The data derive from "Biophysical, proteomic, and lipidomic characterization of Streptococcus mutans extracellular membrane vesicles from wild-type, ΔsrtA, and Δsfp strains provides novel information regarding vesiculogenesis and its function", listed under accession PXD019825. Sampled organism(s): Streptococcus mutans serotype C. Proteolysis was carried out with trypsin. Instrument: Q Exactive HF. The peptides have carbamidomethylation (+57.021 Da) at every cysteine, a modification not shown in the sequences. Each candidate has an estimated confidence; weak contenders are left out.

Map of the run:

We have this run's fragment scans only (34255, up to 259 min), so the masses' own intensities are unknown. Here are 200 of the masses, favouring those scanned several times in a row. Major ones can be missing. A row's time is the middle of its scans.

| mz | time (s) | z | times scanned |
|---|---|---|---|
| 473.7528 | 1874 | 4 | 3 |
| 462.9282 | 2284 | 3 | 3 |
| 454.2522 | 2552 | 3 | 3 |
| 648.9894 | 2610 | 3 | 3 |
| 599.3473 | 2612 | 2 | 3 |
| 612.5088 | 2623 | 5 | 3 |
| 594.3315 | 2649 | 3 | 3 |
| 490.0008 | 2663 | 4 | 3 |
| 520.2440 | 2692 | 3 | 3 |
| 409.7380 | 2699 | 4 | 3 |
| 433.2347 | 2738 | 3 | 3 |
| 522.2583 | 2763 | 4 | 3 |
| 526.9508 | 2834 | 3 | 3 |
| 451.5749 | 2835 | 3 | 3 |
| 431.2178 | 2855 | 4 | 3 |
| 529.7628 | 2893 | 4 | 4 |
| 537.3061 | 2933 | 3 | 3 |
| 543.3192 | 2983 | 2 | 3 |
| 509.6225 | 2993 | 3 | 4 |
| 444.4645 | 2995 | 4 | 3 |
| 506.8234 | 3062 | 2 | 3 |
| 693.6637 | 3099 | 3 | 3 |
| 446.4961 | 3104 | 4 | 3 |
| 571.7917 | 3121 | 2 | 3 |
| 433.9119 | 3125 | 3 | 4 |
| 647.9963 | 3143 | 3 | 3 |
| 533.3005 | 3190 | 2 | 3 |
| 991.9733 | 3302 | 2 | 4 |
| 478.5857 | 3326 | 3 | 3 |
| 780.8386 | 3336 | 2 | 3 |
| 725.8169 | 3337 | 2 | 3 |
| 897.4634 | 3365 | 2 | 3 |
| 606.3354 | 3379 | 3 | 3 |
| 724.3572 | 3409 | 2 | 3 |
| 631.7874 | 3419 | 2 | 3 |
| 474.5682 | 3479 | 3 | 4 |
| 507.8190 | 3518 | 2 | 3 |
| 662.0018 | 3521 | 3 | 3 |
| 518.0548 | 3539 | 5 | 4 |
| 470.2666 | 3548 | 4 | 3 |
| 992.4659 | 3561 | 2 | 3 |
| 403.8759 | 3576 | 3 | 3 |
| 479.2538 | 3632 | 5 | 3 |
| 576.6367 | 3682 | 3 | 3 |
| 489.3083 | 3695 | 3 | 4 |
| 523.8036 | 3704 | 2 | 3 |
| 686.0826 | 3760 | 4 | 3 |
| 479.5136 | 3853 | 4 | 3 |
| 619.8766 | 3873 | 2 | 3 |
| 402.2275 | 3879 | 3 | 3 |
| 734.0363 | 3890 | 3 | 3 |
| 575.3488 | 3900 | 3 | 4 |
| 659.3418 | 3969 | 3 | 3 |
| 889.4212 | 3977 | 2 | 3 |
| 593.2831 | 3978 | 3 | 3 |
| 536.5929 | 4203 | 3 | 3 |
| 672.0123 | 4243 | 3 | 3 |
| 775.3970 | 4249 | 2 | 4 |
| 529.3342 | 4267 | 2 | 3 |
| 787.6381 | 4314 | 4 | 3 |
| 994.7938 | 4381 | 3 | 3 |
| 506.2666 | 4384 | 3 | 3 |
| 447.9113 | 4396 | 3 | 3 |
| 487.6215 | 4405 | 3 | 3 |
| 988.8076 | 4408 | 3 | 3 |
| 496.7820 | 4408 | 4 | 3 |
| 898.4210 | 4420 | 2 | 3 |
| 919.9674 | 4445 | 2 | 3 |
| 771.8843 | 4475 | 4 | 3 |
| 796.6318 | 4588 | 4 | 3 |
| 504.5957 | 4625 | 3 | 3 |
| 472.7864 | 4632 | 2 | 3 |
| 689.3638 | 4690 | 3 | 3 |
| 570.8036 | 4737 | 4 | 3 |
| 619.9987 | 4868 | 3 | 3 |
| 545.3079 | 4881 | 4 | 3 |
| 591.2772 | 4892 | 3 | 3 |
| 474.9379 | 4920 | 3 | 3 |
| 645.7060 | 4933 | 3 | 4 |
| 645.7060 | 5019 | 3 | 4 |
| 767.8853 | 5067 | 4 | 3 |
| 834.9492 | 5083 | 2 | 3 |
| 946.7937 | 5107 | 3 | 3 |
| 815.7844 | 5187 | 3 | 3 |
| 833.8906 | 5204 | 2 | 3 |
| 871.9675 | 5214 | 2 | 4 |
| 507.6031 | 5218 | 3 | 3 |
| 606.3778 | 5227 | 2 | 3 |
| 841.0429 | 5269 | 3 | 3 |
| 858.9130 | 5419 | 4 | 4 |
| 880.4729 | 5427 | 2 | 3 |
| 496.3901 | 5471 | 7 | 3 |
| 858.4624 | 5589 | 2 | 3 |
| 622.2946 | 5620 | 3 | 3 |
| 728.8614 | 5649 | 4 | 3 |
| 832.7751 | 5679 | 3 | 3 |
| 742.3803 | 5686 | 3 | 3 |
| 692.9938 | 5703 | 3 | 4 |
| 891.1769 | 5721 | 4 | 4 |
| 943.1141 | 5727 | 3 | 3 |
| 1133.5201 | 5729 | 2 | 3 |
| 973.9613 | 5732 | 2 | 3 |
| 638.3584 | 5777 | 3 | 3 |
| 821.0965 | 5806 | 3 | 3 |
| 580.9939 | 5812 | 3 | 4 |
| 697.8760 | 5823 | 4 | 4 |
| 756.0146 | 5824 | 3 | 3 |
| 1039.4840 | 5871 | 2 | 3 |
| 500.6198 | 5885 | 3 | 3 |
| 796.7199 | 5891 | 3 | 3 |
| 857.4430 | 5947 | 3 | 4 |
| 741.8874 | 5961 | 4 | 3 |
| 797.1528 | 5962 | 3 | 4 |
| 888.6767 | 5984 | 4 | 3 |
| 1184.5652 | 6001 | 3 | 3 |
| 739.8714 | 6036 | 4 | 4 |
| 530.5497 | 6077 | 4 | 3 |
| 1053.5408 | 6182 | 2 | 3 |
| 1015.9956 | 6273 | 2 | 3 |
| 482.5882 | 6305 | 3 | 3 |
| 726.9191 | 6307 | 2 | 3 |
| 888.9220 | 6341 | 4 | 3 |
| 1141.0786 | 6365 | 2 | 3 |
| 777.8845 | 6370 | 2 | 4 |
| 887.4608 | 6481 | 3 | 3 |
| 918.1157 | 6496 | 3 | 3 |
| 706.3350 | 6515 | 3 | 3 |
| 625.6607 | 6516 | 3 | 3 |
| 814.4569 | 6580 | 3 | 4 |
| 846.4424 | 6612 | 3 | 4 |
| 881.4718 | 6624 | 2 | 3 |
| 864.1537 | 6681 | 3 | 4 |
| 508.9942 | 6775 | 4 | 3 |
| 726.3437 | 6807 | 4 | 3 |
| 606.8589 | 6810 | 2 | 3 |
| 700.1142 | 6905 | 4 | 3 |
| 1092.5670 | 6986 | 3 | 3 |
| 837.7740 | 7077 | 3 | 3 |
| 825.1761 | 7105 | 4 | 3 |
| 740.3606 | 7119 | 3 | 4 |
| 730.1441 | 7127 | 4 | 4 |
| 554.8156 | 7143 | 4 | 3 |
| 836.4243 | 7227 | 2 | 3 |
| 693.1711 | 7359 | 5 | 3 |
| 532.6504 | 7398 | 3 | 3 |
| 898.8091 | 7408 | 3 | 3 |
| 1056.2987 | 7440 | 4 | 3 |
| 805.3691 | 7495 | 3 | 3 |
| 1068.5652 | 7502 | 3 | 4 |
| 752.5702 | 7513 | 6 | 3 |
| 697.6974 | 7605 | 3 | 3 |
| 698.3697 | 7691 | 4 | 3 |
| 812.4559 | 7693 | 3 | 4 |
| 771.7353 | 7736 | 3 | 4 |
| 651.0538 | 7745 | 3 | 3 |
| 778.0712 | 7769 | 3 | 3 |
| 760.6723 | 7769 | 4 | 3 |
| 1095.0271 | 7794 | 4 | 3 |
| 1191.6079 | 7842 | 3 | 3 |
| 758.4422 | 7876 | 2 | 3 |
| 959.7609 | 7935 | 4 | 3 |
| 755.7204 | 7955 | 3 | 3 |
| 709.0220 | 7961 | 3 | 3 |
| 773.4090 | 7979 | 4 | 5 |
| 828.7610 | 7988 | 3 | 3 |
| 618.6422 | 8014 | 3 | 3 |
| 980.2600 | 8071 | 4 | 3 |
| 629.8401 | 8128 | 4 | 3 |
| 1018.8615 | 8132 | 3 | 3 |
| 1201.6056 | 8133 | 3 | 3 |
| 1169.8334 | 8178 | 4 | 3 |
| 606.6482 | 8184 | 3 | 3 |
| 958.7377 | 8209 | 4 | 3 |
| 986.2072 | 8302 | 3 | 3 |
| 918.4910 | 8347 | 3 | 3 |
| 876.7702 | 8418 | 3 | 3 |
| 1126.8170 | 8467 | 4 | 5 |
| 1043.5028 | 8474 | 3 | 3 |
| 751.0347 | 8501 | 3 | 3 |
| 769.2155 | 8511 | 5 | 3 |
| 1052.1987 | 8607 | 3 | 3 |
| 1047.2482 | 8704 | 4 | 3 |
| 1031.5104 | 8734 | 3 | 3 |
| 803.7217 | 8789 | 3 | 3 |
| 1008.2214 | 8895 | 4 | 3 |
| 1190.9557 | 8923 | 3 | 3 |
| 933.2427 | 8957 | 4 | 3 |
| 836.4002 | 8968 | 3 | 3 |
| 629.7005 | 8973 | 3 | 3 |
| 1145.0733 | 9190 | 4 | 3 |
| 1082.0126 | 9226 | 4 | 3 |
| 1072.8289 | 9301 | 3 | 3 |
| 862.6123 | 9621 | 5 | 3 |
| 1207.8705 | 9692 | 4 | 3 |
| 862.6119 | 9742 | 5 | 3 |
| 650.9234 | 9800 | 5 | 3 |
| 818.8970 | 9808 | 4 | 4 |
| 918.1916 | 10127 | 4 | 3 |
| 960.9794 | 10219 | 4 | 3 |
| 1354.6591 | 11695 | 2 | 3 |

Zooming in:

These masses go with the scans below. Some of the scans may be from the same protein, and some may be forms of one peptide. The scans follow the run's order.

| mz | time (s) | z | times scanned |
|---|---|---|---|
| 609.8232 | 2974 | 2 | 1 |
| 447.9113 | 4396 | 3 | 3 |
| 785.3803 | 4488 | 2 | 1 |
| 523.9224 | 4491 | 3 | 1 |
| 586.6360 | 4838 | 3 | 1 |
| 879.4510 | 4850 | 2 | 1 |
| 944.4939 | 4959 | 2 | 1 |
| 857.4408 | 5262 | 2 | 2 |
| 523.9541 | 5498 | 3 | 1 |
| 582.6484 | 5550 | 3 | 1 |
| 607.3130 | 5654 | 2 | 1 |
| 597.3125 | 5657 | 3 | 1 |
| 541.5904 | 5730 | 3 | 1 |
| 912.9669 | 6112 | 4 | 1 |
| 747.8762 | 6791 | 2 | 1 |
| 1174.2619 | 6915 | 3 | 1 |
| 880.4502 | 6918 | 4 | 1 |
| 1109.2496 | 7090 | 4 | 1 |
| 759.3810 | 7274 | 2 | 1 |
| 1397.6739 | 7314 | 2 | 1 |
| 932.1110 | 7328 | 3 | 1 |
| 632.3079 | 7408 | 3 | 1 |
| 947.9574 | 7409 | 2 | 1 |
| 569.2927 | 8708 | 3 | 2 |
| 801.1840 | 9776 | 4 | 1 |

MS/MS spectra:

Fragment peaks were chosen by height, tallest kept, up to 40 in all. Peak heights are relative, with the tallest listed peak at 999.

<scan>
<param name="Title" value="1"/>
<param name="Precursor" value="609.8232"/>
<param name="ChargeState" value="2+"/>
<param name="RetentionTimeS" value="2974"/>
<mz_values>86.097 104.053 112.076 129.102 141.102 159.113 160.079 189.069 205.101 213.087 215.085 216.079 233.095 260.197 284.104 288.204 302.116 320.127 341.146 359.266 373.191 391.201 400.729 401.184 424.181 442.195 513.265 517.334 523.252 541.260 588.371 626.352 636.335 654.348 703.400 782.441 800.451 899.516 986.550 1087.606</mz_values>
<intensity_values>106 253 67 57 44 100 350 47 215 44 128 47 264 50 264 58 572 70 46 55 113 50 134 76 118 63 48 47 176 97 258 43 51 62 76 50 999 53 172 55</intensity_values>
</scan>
Fragment matches:
- 260.197: y2
- 359.266: y3
- 517.334: y5
- 588.371: y6
- 703.400: y7
- 800.451: y8
- 400.729: y8 2+
- 899.516: y9
- 986.550: y10
- 1087.606: y11
- 233.095: b2
- 320.127: b3
- 129.102: y1-H2O
- 782.441: y8-H2O
- 215.085: b2-H2O
- 302.116: b3-H2O
- 401.184: b4-H2O
- 205.101: a2
- 213.087: internal PD
- 341.146: internal PDAG
- 442.195: internal PDAGT
- 541.260: internal PDAGTV
- 86.097: imm L/I
- 104.053: imm M
Rank 1: MTSVPDAGTVLK
Probability correct: 0.99
Also possible: n/a

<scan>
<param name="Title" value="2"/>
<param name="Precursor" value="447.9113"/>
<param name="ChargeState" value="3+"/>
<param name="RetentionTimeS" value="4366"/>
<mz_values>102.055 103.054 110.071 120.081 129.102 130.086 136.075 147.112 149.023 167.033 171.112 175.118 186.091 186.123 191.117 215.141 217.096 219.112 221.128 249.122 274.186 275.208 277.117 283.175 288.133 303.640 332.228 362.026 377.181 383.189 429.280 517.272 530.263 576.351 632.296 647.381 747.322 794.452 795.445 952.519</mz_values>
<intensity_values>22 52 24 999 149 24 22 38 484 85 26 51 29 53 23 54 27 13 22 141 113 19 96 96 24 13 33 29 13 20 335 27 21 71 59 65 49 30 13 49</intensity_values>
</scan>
Fragment matches:
- 147.112: y1
- 275.208: y2
- 332.228: y3
- 429.280: y4
- 215.141: y4 2+
- 576.351: y5
- 647.381: y6
- 794.452: y7
- 952.519: y9
- 277.117: b2
- 129.102: y1-H2O
- 130.086: y1-NH3
- 530.263: b5-H2O
- 249.122: a2
- 171.112: internal IG
- 186.123: internal GK
- 191.117: internal FA-CO
- 219.112: internal FA
- 283.175: internal PGK
- 377.181: internal GTFA
- 102.055: imm E
- 120.081: imm F
Rank 1: FEIGTFAFPGKK
Probability correct: 0.99
Also possible: n/a

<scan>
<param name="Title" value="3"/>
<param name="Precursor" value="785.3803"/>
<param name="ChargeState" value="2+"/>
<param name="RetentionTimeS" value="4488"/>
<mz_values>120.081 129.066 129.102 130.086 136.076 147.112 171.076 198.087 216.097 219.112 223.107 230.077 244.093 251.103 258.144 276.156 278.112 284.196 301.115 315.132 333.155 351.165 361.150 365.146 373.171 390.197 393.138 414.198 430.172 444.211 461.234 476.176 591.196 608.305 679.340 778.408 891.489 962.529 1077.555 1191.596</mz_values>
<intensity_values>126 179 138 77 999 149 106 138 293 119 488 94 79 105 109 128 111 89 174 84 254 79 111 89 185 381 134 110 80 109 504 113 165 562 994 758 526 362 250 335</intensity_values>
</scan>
Fragment matches:
- 147.112: y1
- 276.156: y2
- 390.197: y3
- 461.234: y4
- 608.305: y5
- 679.340: y6
- 778.408: y7
- 891.489: y8
- 962.529: y9
- 1077.555: y10
- 1191.596: y11
- 129.066: b2
- 216.097: b3
- 129.102: y1-H2O
- 130.086: y1-NH3
- 258.144: y2-H2O
- 373.171: y3-NH3
- 444.211: y4-NH3
- 198.087: b3-H2O
- 361.150: b4-H2O
- 476.176: b5-NH3
- 219.112: internal AF
- 223.107: internal SY-CO
- 230.077: internal ND
- 244.093: internal NE
- 251.103: internal SY
- 278.112: internal YN
- 284.196: internal ALV
- 301.115: internal NDA
- 315.132: internal ANE
- 333.155: internal FAN
- 365.146: internal SYN
- 393.138: internal YND
- 414.198: internal NDAL
- 120.081: imm F
- 136.076: imm Y
Rank 1: GASYNDALVAFANEK
Probability correct: 0.99
Also possible: n/a

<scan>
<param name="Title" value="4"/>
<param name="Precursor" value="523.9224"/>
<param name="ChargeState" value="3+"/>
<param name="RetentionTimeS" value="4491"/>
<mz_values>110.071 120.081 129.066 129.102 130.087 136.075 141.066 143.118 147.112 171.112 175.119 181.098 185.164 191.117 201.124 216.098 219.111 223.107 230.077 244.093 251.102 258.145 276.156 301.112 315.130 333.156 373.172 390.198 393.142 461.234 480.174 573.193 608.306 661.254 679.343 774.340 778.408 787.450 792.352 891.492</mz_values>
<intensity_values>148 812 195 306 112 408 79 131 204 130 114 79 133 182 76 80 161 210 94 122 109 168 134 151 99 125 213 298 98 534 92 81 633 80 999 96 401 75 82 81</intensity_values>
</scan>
Same neutral mass as scan 3, in a different charge state and at about the same time. The peaks in common include scan 3's y1, y2, y3, y4, y5, y6, y7 and y8.
Fragment matches:
- 147.112: y1
- 276.156: y2
- 390.198: y3
- 461.234: y4
- 608.306: y5
- 679.343: y6
- 778.408: y7
- 891.492: y8
- 129.066: b2
- 216.098: b3
- 792.352: b8
- 129.102: y1-H2O
- 130.087: y1-NH3
- 258.145: y2-H2O
- 373.172: y3-NH3
- 661.254: b7-H2O
- 774.340: b8-H2O
- 143.118: internal VA-CO
- 171.112: internal VA
- 191.117: internal AF-CO
- 219.111: internal AF
- 223.107: internal SY-CO
- 230.077: internal ND
- 244.093: internal NE
- 251.102: internal SY
- 301.112: internal NDA
- 315.130: internal ANE
- 333.156: internal FAN
- 393.142: internal YND
- 480.174: internal SYND
- 120.081: imm F
- 136.075: imm Y
Rank 1: GASYNDALVAFANEK
Probability correct: 0.99
Also possible: n/a

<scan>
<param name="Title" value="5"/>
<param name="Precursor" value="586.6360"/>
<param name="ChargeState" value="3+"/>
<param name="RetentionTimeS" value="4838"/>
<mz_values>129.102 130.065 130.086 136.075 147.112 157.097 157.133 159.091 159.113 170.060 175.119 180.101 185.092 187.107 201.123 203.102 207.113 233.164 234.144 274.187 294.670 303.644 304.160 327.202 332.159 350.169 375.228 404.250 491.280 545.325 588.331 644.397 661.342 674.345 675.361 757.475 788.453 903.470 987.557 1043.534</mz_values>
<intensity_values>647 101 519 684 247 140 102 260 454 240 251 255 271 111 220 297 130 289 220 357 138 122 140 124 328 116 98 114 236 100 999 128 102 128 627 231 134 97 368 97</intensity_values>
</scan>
Fragment matches:
- 147.112: y1
- 234.144: y2
- 404.250: y4
- 491.280: y5
- 588.331: y6
- 294.670: y6 2+
- 675.361: y7
- 788.453: y8
- 903.470: y9
- 203.102: b2
- 350.169: b3
- 129.102: y1-H2O
- 130.086: y1-NH3
- 1043.534: y11-H2O
- 185.092: b2-H2O
- 332.159: b3-H2O
- 201.123: internal LS
- 136.075: imm Y
Rank 1: TTFIAYGTDLSPSGLSK
Probability correct: 0.99
Also possible: n/a

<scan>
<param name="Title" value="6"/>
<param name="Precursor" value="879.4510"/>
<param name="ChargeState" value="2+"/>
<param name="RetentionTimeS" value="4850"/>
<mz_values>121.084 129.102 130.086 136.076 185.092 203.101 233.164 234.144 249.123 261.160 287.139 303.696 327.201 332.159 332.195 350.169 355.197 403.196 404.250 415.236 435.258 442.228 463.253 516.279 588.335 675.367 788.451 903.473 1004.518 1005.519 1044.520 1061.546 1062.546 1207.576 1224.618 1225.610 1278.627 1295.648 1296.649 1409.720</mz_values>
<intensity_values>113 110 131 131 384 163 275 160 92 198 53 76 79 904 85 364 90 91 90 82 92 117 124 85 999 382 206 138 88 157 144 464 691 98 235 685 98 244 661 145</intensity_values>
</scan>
Same neutral mass as scan 5, in a different charge state and at about the same time. Shared peaks include that scan's b2, b3, y2, y4, y6, y7, y8 and y9.
Fragment matches:
- 234.144: y2
- 404.250: y4
- 588.335: y6
- 675.367: y7
- 788.451: y8
- 903.473: y9
- 1004.518: y10
- 1061.546: y11
- 1224.618: y12
- 1295.648: y13
- 203.101: b2
- 350.169: b3
- 463.253: b4
- 129.102: y1-H2O
- 130.086: y1-NH3
- 1044.520: y11-NH3
- 1207.576: y12-NH3
- 1278.627: y13-NH3
- 185.092: b2-H2O
- 332.159: b3-H2O
- 516.279: b5-H2O
- 435.258: a4
- 233.164: internal FI-CO
- 249.123: internal TF
- 261.160: internal FI
- 332.195: internal FIA
- 355.197: internal PSGL
- 442.228: internal PSGLS
- 136.076: imm Y
Rank 1: TTFIAYGTDLSPSGLSK
Probability correct: 0.99
Also possible: n/a

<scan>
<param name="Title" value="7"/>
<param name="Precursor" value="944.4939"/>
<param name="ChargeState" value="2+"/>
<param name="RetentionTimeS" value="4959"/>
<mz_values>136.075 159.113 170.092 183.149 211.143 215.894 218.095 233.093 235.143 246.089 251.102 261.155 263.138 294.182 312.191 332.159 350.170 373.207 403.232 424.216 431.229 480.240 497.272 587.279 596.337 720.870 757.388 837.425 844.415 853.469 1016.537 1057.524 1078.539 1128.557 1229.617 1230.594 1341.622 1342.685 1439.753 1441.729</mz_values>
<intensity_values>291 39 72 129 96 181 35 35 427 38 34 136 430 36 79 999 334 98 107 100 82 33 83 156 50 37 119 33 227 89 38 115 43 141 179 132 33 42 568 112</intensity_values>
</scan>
Fragment matches:
- 261.155: y2
- 424.216: y3
- 587.279: y4
- 757.388: y6
- 844.415: y7
- 1057.524: y9
- 1128.557: y10
- 1229.617: y11
- 1342.685: y12
- 1439.753: y13
- 263.138: b2
- 350.170: b3
- 332.159: b3-H2O
- 431.229: b4-H2O
- 235.143: a2
- 183.149: internal PL-CO
- 211.143: internal PL
- 233.093: internal YS-H2O
- 251.102: internal YS
- 294.182: internal PLT-H2O
- 312.191: internal PLT
- 497.272: internal PLTAN
- 596.337: internal PLTANV
- 136.075: imm Y
Rank 1: VYSVPLTANVSGIYYNK
Probability correct: 0.99
Also possible: n/a

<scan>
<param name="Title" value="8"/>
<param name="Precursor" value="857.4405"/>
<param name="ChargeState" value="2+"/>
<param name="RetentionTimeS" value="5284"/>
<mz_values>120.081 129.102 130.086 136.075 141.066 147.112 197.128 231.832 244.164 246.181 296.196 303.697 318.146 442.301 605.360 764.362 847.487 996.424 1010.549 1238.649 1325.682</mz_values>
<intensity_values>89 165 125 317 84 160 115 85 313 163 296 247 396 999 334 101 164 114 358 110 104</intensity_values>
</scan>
Fragment matches:
- 147.112: y1
- 246.181: y2
- 442.301: y4
- 605.360: y5
- 847.487: y7
- 1010.549: y8
- 1238.649: y10
- 1325.682: y11
- 318.146: b3
- 996.424: b9
- 129.102: y1-H2O
- 130.086: y1-NH3
- 197.128: internal PV
- 296.196: internal PVV
- 136.075: imm Y
Rank 1: LGM[+15.9949]ASDLYEIYPVVK
Probability correct: 0.99
Also possible: n/a

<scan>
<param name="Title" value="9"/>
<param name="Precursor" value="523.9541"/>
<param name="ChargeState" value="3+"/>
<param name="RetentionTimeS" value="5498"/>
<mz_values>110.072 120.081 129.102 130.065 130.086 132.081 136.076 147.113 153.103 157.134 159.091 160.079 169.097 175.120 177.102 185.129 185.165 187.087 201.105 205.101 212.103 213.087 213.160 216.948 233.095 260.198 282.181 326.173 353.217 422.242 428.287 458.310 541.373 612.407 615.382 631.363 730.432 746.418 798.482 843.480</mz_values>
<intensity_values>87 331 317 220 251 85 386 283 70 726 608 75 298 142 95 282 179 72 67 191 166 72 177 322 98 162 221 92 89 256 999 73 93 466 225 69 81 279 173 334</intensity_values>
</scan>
Fragment matches:
- 147.113: y1
- 260.198: y2
- 428.287: y4
- 541.373: y5
- 612.407: y6
- 798.482: y7
- 185.129: b2
- 129.102: y1-H2O
- 130.086: y1-NH3
- 157.134: a2
- 169.097: internal PA
- 205.101: internal MT-CO
- 212.103: internal PN
- 233.095: internal MT
- 282.181: internal ALP
- 353.217: internal ALPA
- 159.091: imm W
Rank 1: ALMTPNGSWALPAIK
Probability correct: 0.99
Also possible: n/a

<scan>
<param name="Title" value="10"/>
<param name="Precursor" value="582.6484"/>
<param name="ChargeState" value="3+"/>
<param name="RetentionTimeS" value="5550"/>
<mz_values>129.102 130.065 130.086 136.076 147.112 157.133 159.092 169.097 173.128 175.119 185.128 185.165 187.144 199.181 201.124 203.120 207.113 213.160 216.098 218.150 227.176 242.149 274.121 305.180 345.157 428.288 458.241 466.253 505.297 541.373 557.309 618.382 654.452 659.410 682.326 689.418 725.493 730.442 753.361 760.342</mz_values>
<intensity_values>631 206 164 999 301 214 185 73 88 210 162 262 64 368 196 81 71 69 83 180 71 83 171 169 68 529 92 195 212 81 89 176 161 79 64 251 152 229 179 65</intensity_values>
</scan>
Fragment matches:
- 147.112: y1
- 218.150: y2
- 305.180: y3
- 505.297: y5
- 618.382: y6
- 689.418: y7
- 129.102: y1-H2O
- 130.086: y1-NH3
- 201.124: y2-NH3
Rank 1: TGN[+0.9840]GITVGAGDLALSISAK
Probability correct: 0.85
Also possible: n/a

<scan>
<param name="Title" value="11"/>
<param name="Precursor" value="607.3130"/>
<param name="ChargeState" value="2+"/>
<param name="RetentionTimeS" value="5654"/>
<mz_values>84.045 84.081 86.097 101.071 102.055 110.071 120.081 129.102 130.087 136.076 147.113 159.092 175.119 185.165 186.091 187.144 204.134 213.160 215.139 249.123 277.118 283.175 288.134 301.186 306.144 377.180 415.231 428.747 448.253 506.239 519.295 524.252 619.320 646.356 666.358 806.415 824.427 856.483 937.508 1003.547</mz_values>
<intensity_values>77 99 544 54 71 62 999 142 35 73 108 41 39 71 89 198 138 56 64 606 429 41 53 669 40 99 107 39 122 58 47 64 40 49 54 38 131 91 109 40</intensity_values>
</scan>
Relative to scan 2, the neutral mass is about 128.10 Da lighter. The peaks in common include that scan's b2 and y1. Shifted by that mass: that scan's y3 to 204.134 (y2 here), y4 to 301.186 (y3 here), y5 to 448.253 (y4 here), y7 to 666.358 (y6 here), y9 to 824.427 (y8 here).
Fragment matches:
- 147.113: y1
- 204.134: y2
- 301.186: y3
- 448.253: y4
- 519.295: y5
- 666.358: y6
- 824.427: y8
- 937.508: y9
- 277.118: b2
- 129.102: y1-H2O
- 130.087: y1-NH3
- 283.175: y3-H2O
- 806.415: y8-H2O
- 249.123: a2
- 288.134: internal GTF-H2O
- 306.144: internal GTF
- 377.180: internal GTFA
- 84.045: imm E-H2O
- 84.081: imm K-NH3
- 86.097: imm L/I
- 102.055: imm E
- 120.081: imm F
Rank 1: FEIGTFAFPGK
Probability correct: 0.90
Also possible: n/a

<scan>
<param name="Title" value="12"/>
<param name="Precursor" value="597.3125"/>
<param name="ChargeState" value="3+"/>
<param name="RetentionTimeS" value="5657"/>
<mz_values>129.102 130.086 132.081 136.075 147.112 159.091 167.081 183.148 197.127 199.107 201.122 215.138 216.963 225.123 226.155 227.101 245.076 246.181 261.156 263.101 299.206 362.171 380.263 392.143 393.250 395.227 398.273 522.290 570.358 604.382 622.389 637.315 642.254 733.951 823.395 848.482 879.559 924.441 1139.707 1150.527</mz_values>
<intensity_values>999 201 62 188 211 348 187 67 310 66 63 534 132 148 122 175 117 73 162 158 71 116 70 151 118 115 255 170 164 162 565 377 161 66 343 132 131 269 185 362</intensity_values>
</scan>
Fragment matches:
- 147.112: y1
- 246.181: y2
- 393.250: y3
- 197.127: y3 2+
- 522.290: y4
- 637.315: y5
- 823.395: y6
- 924.441: y7
- 1150.527: y9
- 129.102: y1-H2O
- 130.086: y1-NH3
- 225.123: b2-H2O
- 395.227: b4-H2O
- 622.389: b6-H2O
- 848.482: b8-H2O
- 215.138: a2
- 199.107: internal PE-CO
- 227.101: internal PE
- 245.076: internal DE
- 299.206: internal GLK
- 392.143: internal DEF
- 398.273: internal GLKV
- 159.091: imm W
Rank 1: ELGLKVPETWDEFVK
Probability correct: 0.90
Also possible: n/a

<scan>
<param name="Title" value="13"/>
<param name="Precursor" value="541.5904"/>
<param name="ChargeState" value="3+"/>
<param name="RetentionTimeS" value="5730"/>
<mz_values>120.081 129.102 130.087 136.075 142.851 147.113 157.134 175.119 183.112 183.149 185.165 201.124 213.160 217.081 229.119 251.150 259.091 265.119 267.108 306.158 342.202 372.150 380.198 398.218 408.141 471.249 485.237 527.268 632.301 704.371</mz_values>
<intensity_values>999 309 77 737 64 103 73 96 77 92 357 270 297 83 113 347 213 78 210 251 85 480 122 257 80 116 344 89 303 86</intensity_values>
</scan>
Fragment matches:
- 372.150: y3
- 485.237: y4
- 632.301: y5
- 213.160: b2
- 342.202: b3
- 471.249: b4
- 217.081: y2-H2O
- 185.165: a2
- 201.124: internal VE-CO
- 229.119: internal VE
- 251.150: internal LH
- 259.091: internal EE
- 267.108: internal HE
- 398.218: internal FLH
- 408.141: internal YED
- 120.081: imm F
- 136.075: imm Y
Rank 1: IVEEYEDLFLHES
Probability correct: 0.99
Also possible: n/a

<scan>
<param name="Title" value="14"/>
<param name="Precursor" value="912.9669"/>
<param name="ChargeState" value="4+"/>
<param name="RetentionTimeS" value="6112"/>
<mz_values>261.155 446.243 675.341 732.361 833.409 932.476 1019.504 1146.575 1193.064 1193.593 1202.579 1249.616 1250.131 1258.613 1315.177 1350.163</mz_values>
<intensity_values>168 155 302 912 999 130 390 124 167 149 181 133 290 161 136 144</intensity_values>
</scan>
Fragment matches:
- 261.155: y2
- 675.341: y7
- 732.361: y8
- 833.409: y9
- 932.476: y10
- 1019.504: y11
- 1258.613: b23 2+
- 1249.616: b23-H2O 2+
- 1350.163: b25-NH3 2+
Rank 1: KETPFALAGTEGWTLN[+0.9840]GYHQLSLISVTGSANAANK at M+1
Probability correct: 0.50
Also possible: KETPFALAGTEGWTLNGYHQLSLISVTGSANAANK at M+2 (confidence 0.05)

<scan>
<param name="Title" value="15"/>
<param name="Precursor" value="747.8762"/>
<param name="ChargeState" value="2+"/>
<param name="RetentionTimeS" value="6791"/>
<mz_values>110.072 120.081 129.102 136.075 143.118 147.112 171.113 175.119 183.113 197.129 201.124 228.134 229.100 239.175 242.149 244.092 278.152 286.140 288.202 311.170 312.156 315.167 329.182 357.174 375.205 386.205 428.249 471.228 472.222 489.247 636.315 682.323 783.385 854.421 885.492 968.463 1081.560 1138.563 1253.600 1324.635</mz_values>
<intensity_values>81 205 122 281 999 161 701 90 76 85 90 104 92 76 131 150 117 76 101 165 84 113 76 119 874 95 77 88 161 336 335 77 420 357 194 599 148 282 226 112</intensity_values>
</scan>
Fragment matches:
- 147.112: y1
- 278.152: y2
- 375.205: y3
- 489.247: y4
- 636.315: y5
- 783.385: y6
- 854.421: y7
- 968.463: y8
- 1138.563: y10
- 1253.600: y11
- 1324.635: y12
- 171.113: b2
- 242.149: b3
- 357.174: b4
- 129.102: y1-H2O
- 472.222: y4-NH3
- 143.118: a2
- 329.182: a4
- 228.134: internal LN
- 229.100: internal PM
- 244.092: internal ADG
- 286.140: internal DGL
- 120.081: imm F
Rank 1: GLADGLNAFFNPMK
Probability correct: 0.99
Also possible: n/a

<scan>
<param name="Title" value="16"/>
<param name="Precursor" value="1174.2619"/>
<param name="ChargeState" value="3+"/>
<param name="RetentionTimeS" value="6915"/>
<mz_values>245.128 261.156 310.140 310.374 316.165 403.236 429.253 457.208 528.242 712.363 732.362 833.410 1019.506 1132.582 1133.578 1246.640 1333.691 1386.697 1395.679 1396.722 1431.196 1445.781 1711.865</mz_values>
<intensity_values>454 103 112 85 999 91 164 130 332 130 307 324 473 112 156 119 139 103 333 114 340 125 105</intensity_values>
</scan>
Fragment matches:
- 261.156: y2
- 403.236: y4
- 732.362: y8
- 833.410: y9
- 1019.506: y11
- 1132.582: y12
- 1445.781: y15
- 1395.679: y27 2+
- 1431.196: y28 2+
- 1386.697: y27-H2O 2+
- 310.140: b3-H2O
- 457.208: b4-H2O
- 528.242: b5-H2O
- 712.363: b7-H2O
- 245.128: internal PF
- 316.165: internal PFA
- 1133.578: y12 13C
Rank 1: ETPFALAGTEGWTLN[+0.9840]GYHQLSLISVTGSANAANK at M+1
Probability correct: 0.80
Also possible: ETPFALAGTEGWTLNGYHQLSLISVTGSANAANK at M+2 (confidence 0.05)

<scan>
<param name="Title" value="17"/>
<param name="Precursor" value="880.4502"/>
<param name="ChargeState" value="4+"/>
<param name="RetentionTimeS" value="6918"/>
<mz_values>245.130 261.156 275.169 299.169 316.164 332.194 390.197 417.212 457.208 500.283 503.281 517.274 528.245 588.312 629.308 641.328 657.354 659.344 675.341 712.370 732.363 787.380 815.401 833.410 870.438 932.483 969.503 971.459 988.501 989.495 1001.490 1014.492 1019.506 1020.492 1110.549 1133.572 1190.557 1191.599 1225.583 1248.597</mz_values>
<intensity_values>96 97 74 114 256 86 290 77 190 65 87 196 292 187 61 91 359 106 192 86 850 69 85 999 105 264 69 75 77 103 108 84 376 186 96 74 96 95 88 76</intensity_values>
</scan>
Fragment matches:
- 261.156: y2
- 332.194: y3
- 517.274: y5
- 588.312: y6
- 675.341: y7
- 732.363: y8
- 833.410: y9
- 417.212: y9 2+
- 932.483: y10
- 1019.506: y11
- 659.344: b6
- 815.401: y9-H2O
- 1001.490: y11-H2O
- 457.208: b4-H2O
- 528.245: b5-H2O
- 641.328: b6-H2O
- 712.370: b7-H2O
- 870.438: b9-H2O
- 245.130: internal PF
- 316.164: internal PFA
Rank 1: ETPFALAGTEGWTLNGYHQLSLISVTGSANAANK
Probability correct: 0.90
Also possible: n/a
Another precursor seems to contribute: ANLFTGWADVDLSEEGTQQAIDAGK (3+), giving y3 275.169, b3 299.169, y4 390.197, y5 503.281, y10 988.501, b11 1190.557

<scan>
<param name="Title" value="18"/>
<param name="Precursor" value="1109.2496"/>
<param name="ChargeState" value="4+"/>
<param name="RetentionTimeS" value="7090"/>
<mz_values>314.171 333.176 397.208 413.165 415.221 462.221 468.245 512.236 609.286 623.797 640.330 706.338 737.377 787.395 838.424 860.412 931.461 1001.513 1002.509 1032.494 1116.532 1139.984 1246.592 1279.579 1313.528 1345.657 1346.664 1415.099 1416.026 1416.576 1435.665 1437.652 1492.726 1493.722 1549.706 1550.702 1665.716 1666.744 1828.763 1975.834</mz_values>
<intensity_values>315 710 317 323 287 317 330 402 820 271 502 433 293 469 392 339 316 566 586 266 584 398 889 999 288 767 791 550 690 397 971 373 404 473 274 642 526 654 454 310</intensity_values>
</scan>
Fragment matches: none
Rank 1: no confident match

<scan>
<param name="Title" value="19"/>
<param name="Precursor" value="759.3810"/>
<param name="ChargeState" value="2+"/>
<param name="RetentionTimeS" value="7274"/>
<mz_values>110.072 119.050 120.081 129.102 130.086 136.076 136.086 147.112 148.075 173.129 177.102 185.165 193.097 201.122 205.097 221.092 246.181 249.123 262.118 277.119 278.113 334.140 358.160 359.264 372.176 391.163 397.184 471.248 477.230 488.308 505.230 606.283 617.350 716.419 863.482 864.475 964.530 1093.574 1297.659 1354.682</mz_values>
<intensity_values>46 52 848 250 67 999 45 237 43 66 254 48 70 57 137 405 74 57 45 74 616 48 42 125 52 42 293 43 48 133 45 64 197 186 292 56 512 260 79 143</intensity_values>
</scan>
Fragment matches:
- 147.112: y1
- 246.181: y2
- 359.264: y3
- 488.308: y4
- 617.350: y5
- 716.419: y6
- 863.482: y7
- 964.530: y8
- 1093.574: y9
- 1297.659: y11
- 1354.682: y12
- 221.092: b2
- 278.113: b3
- 129.102: y1-H2O
- 130.086: y1-NH3
- 193.097: a2
- 177.102: internal GF-CO
- 205.097: internal GF
- 249.123: internal TF
- 262.118: internal GGF
- 277.119: internal FE
- 334.140: internal GFE
- 358.160: internal VEE
- 372.176: internal EEL
- 391.163: internal GGFE
- 477.230: internal ETFV
- 505.230: internal FVEE
- 120.081: imm F
- 136.076: imm Y
Rank 1: YGGFETFVEELVK
Probability correct: 0.99
Also possible: n/a

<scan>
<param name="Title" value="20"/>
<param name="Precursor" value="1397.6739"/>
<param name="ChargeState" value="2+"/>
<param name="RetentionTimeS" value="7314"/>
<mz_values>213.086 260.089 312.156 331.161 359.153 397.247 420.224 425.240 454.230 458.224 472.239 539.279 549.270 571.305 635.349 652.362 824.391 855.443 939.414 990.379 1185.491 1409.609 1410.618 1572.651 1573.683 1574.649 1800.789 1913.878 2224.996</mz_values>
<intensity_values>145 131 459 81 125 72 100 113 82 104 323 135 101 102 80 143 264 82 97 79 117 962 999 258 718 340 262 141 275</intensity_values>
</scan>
Fragment matches:
- 420.224: y3
- 549.270: y4
- 824.391: y6
- 939.414: y7
- 1409.609: y11
- 1572.651: y12
- 472.239: b5
- 571.305: b6
- 454.230: b5-H2O
- 260.089: internal SGD
- 312.156: internal DVP
- 359.153: internal SGDV
- 425.240: internal PDVI
- 539.279: internal PDVIN
- 652.362: internal PDVINI
- 1410.618: y11 13C
Rank 1: VLSGDVPDVINIYPQNMDFQEWSK
Probability correct: 0.90
Also possible: n/a

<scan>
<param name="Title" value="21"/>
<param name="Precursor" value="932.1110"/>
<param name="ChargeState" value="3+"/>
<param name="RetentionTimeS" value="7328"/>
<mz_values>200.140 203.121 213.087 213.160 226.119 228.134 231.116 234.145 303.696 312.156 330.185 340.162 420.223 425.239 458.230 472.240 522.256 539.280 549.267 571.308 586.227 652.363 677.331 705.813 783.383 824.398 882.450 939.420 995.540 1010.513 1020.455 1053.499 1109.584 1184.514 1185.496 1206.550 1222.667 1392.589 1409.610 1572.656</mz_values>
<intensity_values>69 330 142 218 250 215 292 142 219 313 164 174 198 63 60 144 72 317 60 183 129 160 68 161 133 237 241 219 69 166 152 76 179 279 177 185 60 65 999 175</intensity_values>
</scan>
The same neutral mass as scan 20, at another charge and at about the same time. The peaks in common include scan 20's b5, b6, y3, y4, y6, y7 and y11.
Fragment matches:
- 234.145: y2
- 420.223: y3
- 549.267: y4
- 677.331: y5
- 824.398: y6
- 939.420: y7
- 1184.514: y9
- 1409.610: y11
- 213.160: b2
- 472.240: b5
- 571.308: b6
- 783.383: b8
- 882.450: b9
- 995.540: b10
- 1109.584: b11
- 1222.667: b12
- 1392.589: y11-NH3
- 200.140: internal IN-CO
- 213.087: internal PD
- 226.119: internal PQ
- 228.134: internal IN
- 312.156: internal DVP
- 340.162: internal PQN
- 425.239: internal PDVI
- 539.280: internal PDVIN
- 586.227: internal PQNMD
- 652.363: internal PDVINI
Rank 1: VLSGDVPDVINIYPQNMDFQEWSK
Probability correct: 0.90
Also possible: n/a

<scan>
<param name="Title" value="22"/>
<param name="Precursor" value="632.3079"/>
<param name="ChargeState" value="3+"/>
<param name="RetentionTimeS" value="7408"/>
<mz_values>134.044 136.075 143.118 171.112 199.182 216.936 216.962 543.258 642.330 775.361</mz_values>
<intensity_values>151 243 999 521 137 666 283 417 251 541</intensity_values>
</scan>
Fragment matches:
- 134.044: y1
- 775.361: y7
- 171.112: b2
- 143.118: a2
- 543.258: internal PMKAD
- 642.330: internal PMKADV
Rank 1: GLADGLNAFFNPMKADVD
Probability correct: 0.60
Also possible: n/a

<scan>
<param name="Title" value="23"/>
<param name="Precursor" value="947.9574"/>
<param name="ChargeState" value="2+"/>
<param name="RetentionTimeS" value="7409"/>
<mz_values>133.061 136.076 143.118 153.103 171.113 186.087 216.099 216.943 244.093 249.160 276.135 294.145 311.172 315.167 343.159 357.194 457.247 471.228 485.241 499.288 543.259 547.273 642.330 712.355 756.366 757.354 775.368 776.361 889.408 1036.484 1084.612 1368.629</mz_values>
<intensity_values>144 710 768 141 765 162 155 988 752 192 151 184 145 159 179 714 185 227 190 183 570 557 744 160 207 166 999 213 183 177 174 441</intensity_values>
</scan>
Relative to scan 15, this peptide measures about 400.16 Da heavier. Shared peaks include scan 15's b2. Moved by the same mass: scan 15's y1 to 547.273 (y5 here), y3 to 775.368 (y7 here), y4 to 889.408 (y8 here), y5 to 1036.484 (y9 here), y8 to 1368.629 (y12 here).
Fragment matches:
- 547.273: y5
- 775.368: y7
- 889.408: y8
- 1036.484: y9
- 1368.629: y12
- 171.113: b2
- 757.354: y7-H2O
- 153.103: b2-H2O
- 143.118: a2
- 244.093: internal ADG
- 315.167: internal KAD
- 357.194: internal PMK
- 543.259: internal PMKAD
- 642.330: internal PMKADV
Rank 1: GLADGLNAFFNPMKADVD
Probability correct: 0.90
Also possible: n/a

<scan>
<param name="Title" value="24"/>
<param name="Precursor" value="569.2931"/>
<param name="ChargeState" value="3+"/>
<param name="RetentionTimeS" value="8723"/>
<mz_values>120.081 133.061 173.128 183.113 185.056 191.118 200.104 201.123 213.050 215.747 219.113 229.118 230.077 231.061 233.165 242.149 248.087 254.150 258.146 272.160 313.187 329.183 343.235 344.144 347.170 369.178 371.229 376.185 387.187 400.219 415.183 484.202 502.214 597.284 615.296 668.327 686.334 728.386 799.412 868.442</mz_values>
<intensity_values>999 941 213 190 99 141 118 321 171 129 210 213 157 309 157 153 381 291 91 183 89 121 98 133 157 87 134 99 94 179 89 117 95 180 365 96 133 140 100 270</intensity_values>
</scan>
Fragment matches:
- 133.061: y1
- 248.087: y2
- 201.123: b2
- 272.160: b3
- 371.229: b4
- 615.296: b6
- 728.386: b7
- 799.412: b8
- 230.077: y2-H2O
- 231.061: y2-NH3
- 344.144: y3-NH3
- 183.113: b2-H2O
- 254.150: b3-H2O
- 597.284: b6-H2O
- 868.442: b9-H2O
- 173.128: a2
- 343.235: a4
- 191.118: internal AF-CO
- 200.104: internal QA
- 219.113: internal AF
- 229.118: internal VE
- 242.149: internal LQ
- 258.146: internal SAV
- 313.187: internal LQA
- 329.183: internal SLQ
- 347.170: internal QAF
- 376.185: internal FLD
- 387.187: internal SAVE
- 400.219: internal ASLQ
- 415.183: internal AVED
- 120.081: imm F
Rank 1: ISAVEDLASLQAFLDN
Probability correct: 0.99
Also possible: n/a

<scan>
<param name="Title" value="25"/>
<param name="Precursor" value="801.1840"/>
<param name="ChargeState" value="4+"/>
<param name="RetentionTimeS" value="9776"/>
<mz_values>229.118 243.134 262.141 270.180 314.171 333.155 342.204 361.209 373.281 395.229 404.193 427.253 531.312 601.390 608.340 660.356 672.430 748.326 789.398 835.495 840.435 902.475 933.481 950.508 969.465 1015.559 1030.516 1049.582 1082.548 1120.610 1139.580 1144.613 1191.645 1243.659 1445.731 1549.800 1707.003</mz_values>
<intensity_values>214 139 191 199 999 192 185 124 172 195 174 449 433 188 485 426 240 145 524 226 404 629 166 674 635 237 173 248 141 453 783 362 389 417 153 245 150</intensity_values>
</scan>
Fragment matches:
- 373.281: y3
- 601.390: y5
- 672.430: y6
- 835.495: y7
- 950.508: y8
- 1049.582: y9
- 1120.610: y10
- 1191.645: y11
- 270.180: b3
- 933.481: y8-NH3
- 342.204: internal VEL
Rank 1: GIVSPANYNTPTQIVIGGEVAAVDYAVELLK
Probability correct: 0.90
Also possible: n/a
Another precursor seems to contribute: DVVLLDVTPLSLGIETMGGVFTK (3+), giving b3 314.171, y3 395.229, b4 427.253, y6 608.340, y9 969.465, y10 1082.548, y11 1139.580

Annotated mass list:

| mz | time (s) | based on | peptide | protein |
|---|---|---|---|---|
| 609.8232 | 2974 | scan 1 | MTSVPDAGTVLK | msmE |
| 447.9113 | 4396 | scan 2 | FEIGTFAFPGKK | msmE |
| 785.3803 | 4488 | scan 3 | GASYNDALVAFANEK | msmE |
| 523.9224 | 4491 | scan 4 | GASYNDALVAFANEK | msmE |
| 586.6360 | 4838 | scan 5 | TTFIAYGTDLSPSGLSK | Glycosyltransferase family 1 protein (A0AAX1K579) |
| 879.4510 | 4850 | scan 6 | TTFIAYGTDLSPSGLSK | Glycosyltransferase family 1 protein (A0AAX1K579) |
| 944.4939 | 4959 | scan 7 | VYSVPLTANVSGIYYNK | msmE |
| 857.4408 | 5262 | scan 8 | LGM[+15.9949]ASDLYEIYPVVK | fabD |
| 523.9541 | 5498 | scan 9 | ALMTPNGSWALPAIK | msmE |
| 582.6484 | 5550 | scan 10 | TGN[+0.9840]GITVGAGDLALSISAK | msmE |
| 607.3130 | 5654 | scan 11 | FEIGTFAFPGK | msmE |
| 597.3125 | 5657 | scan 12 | ELGLKVPETWDEFVK | msmE |
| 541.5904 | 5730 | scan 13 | IVEEYEDLFLHES | Glycosyltransferase family 1 protein (A0AAX1K579) |
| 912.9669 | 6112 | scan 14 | KETPFALAGTEGWTLN[+0.9840]GYHQLSLISVTGSANAANK at M+1 (only a guess) | msmE, if the peptide is right |
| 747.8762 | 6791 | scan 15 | GLADGLNAFFNPMK | msmE |
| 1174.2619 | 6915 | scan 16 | ETPFALAGTEGWTLN[+0.9840]GYHQLSLISVTGSANAANK at M+1 (uncertain) | msmE |
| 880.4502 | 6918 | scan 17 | ETPFALAGTEGWTLNGYHQLSLISVTGSANAANK | msmE |
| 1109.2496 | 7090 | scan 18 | unassigned | - |
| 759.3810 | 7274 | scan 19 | YGGFETFVEELVK | Glycosyltransferase family 1 protein (A0AAX1K579) |
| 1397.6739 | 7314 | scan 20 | VLSGDVPDVINIYPQNMDFQEWSK | msmE |
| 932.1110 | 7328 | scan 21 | VLSGDVPDVINIYPQNMDFQEWSK | msmE |
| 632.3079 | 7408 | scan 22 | GLADGLNAFFNPMKADVD (uncertain) | msmE, if the peptide is right |
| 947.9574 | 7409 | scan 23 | GLADGLNAFFNPMKADVD | msmE |
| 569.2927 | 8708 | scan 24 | ISAVEDLASLQAFLDN | fabD |
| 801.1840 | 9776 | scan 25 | GIVSPANYNTPTQIVIGGEVAAVDYAVELLK | fabD |

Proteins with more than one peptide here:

- Scans 1, 2, 3, 4, 7, 9, 10, 11, 12, 15, 16, 17, 20, 21 and 23: 12 peptides of Multiple sugar-binding protein (msmE, Q00749). These scans cover residues 69-80, 83-106, 136-152, 157-171, 181-214, 253-282, 288-318 and 403-420 of its 420 residues. Scans 14 and 22 may belong here too.
- Scans 5, 6, 13 and 19: 3 peptides of Glycosyltransferase family 1 protein (IGS65_004000, A0AAX1K579). These scans cover residues 16-28, 177-193 and 372-384 of its 384 residues.
- Scans 8, 24 and 25: 3 peptides of Malonyl CoA-acyl carrier protein transacylase (fabD, Q8CWW8). These scans cover residues 16-30, 152-182 and 291-306 of its 306 residues.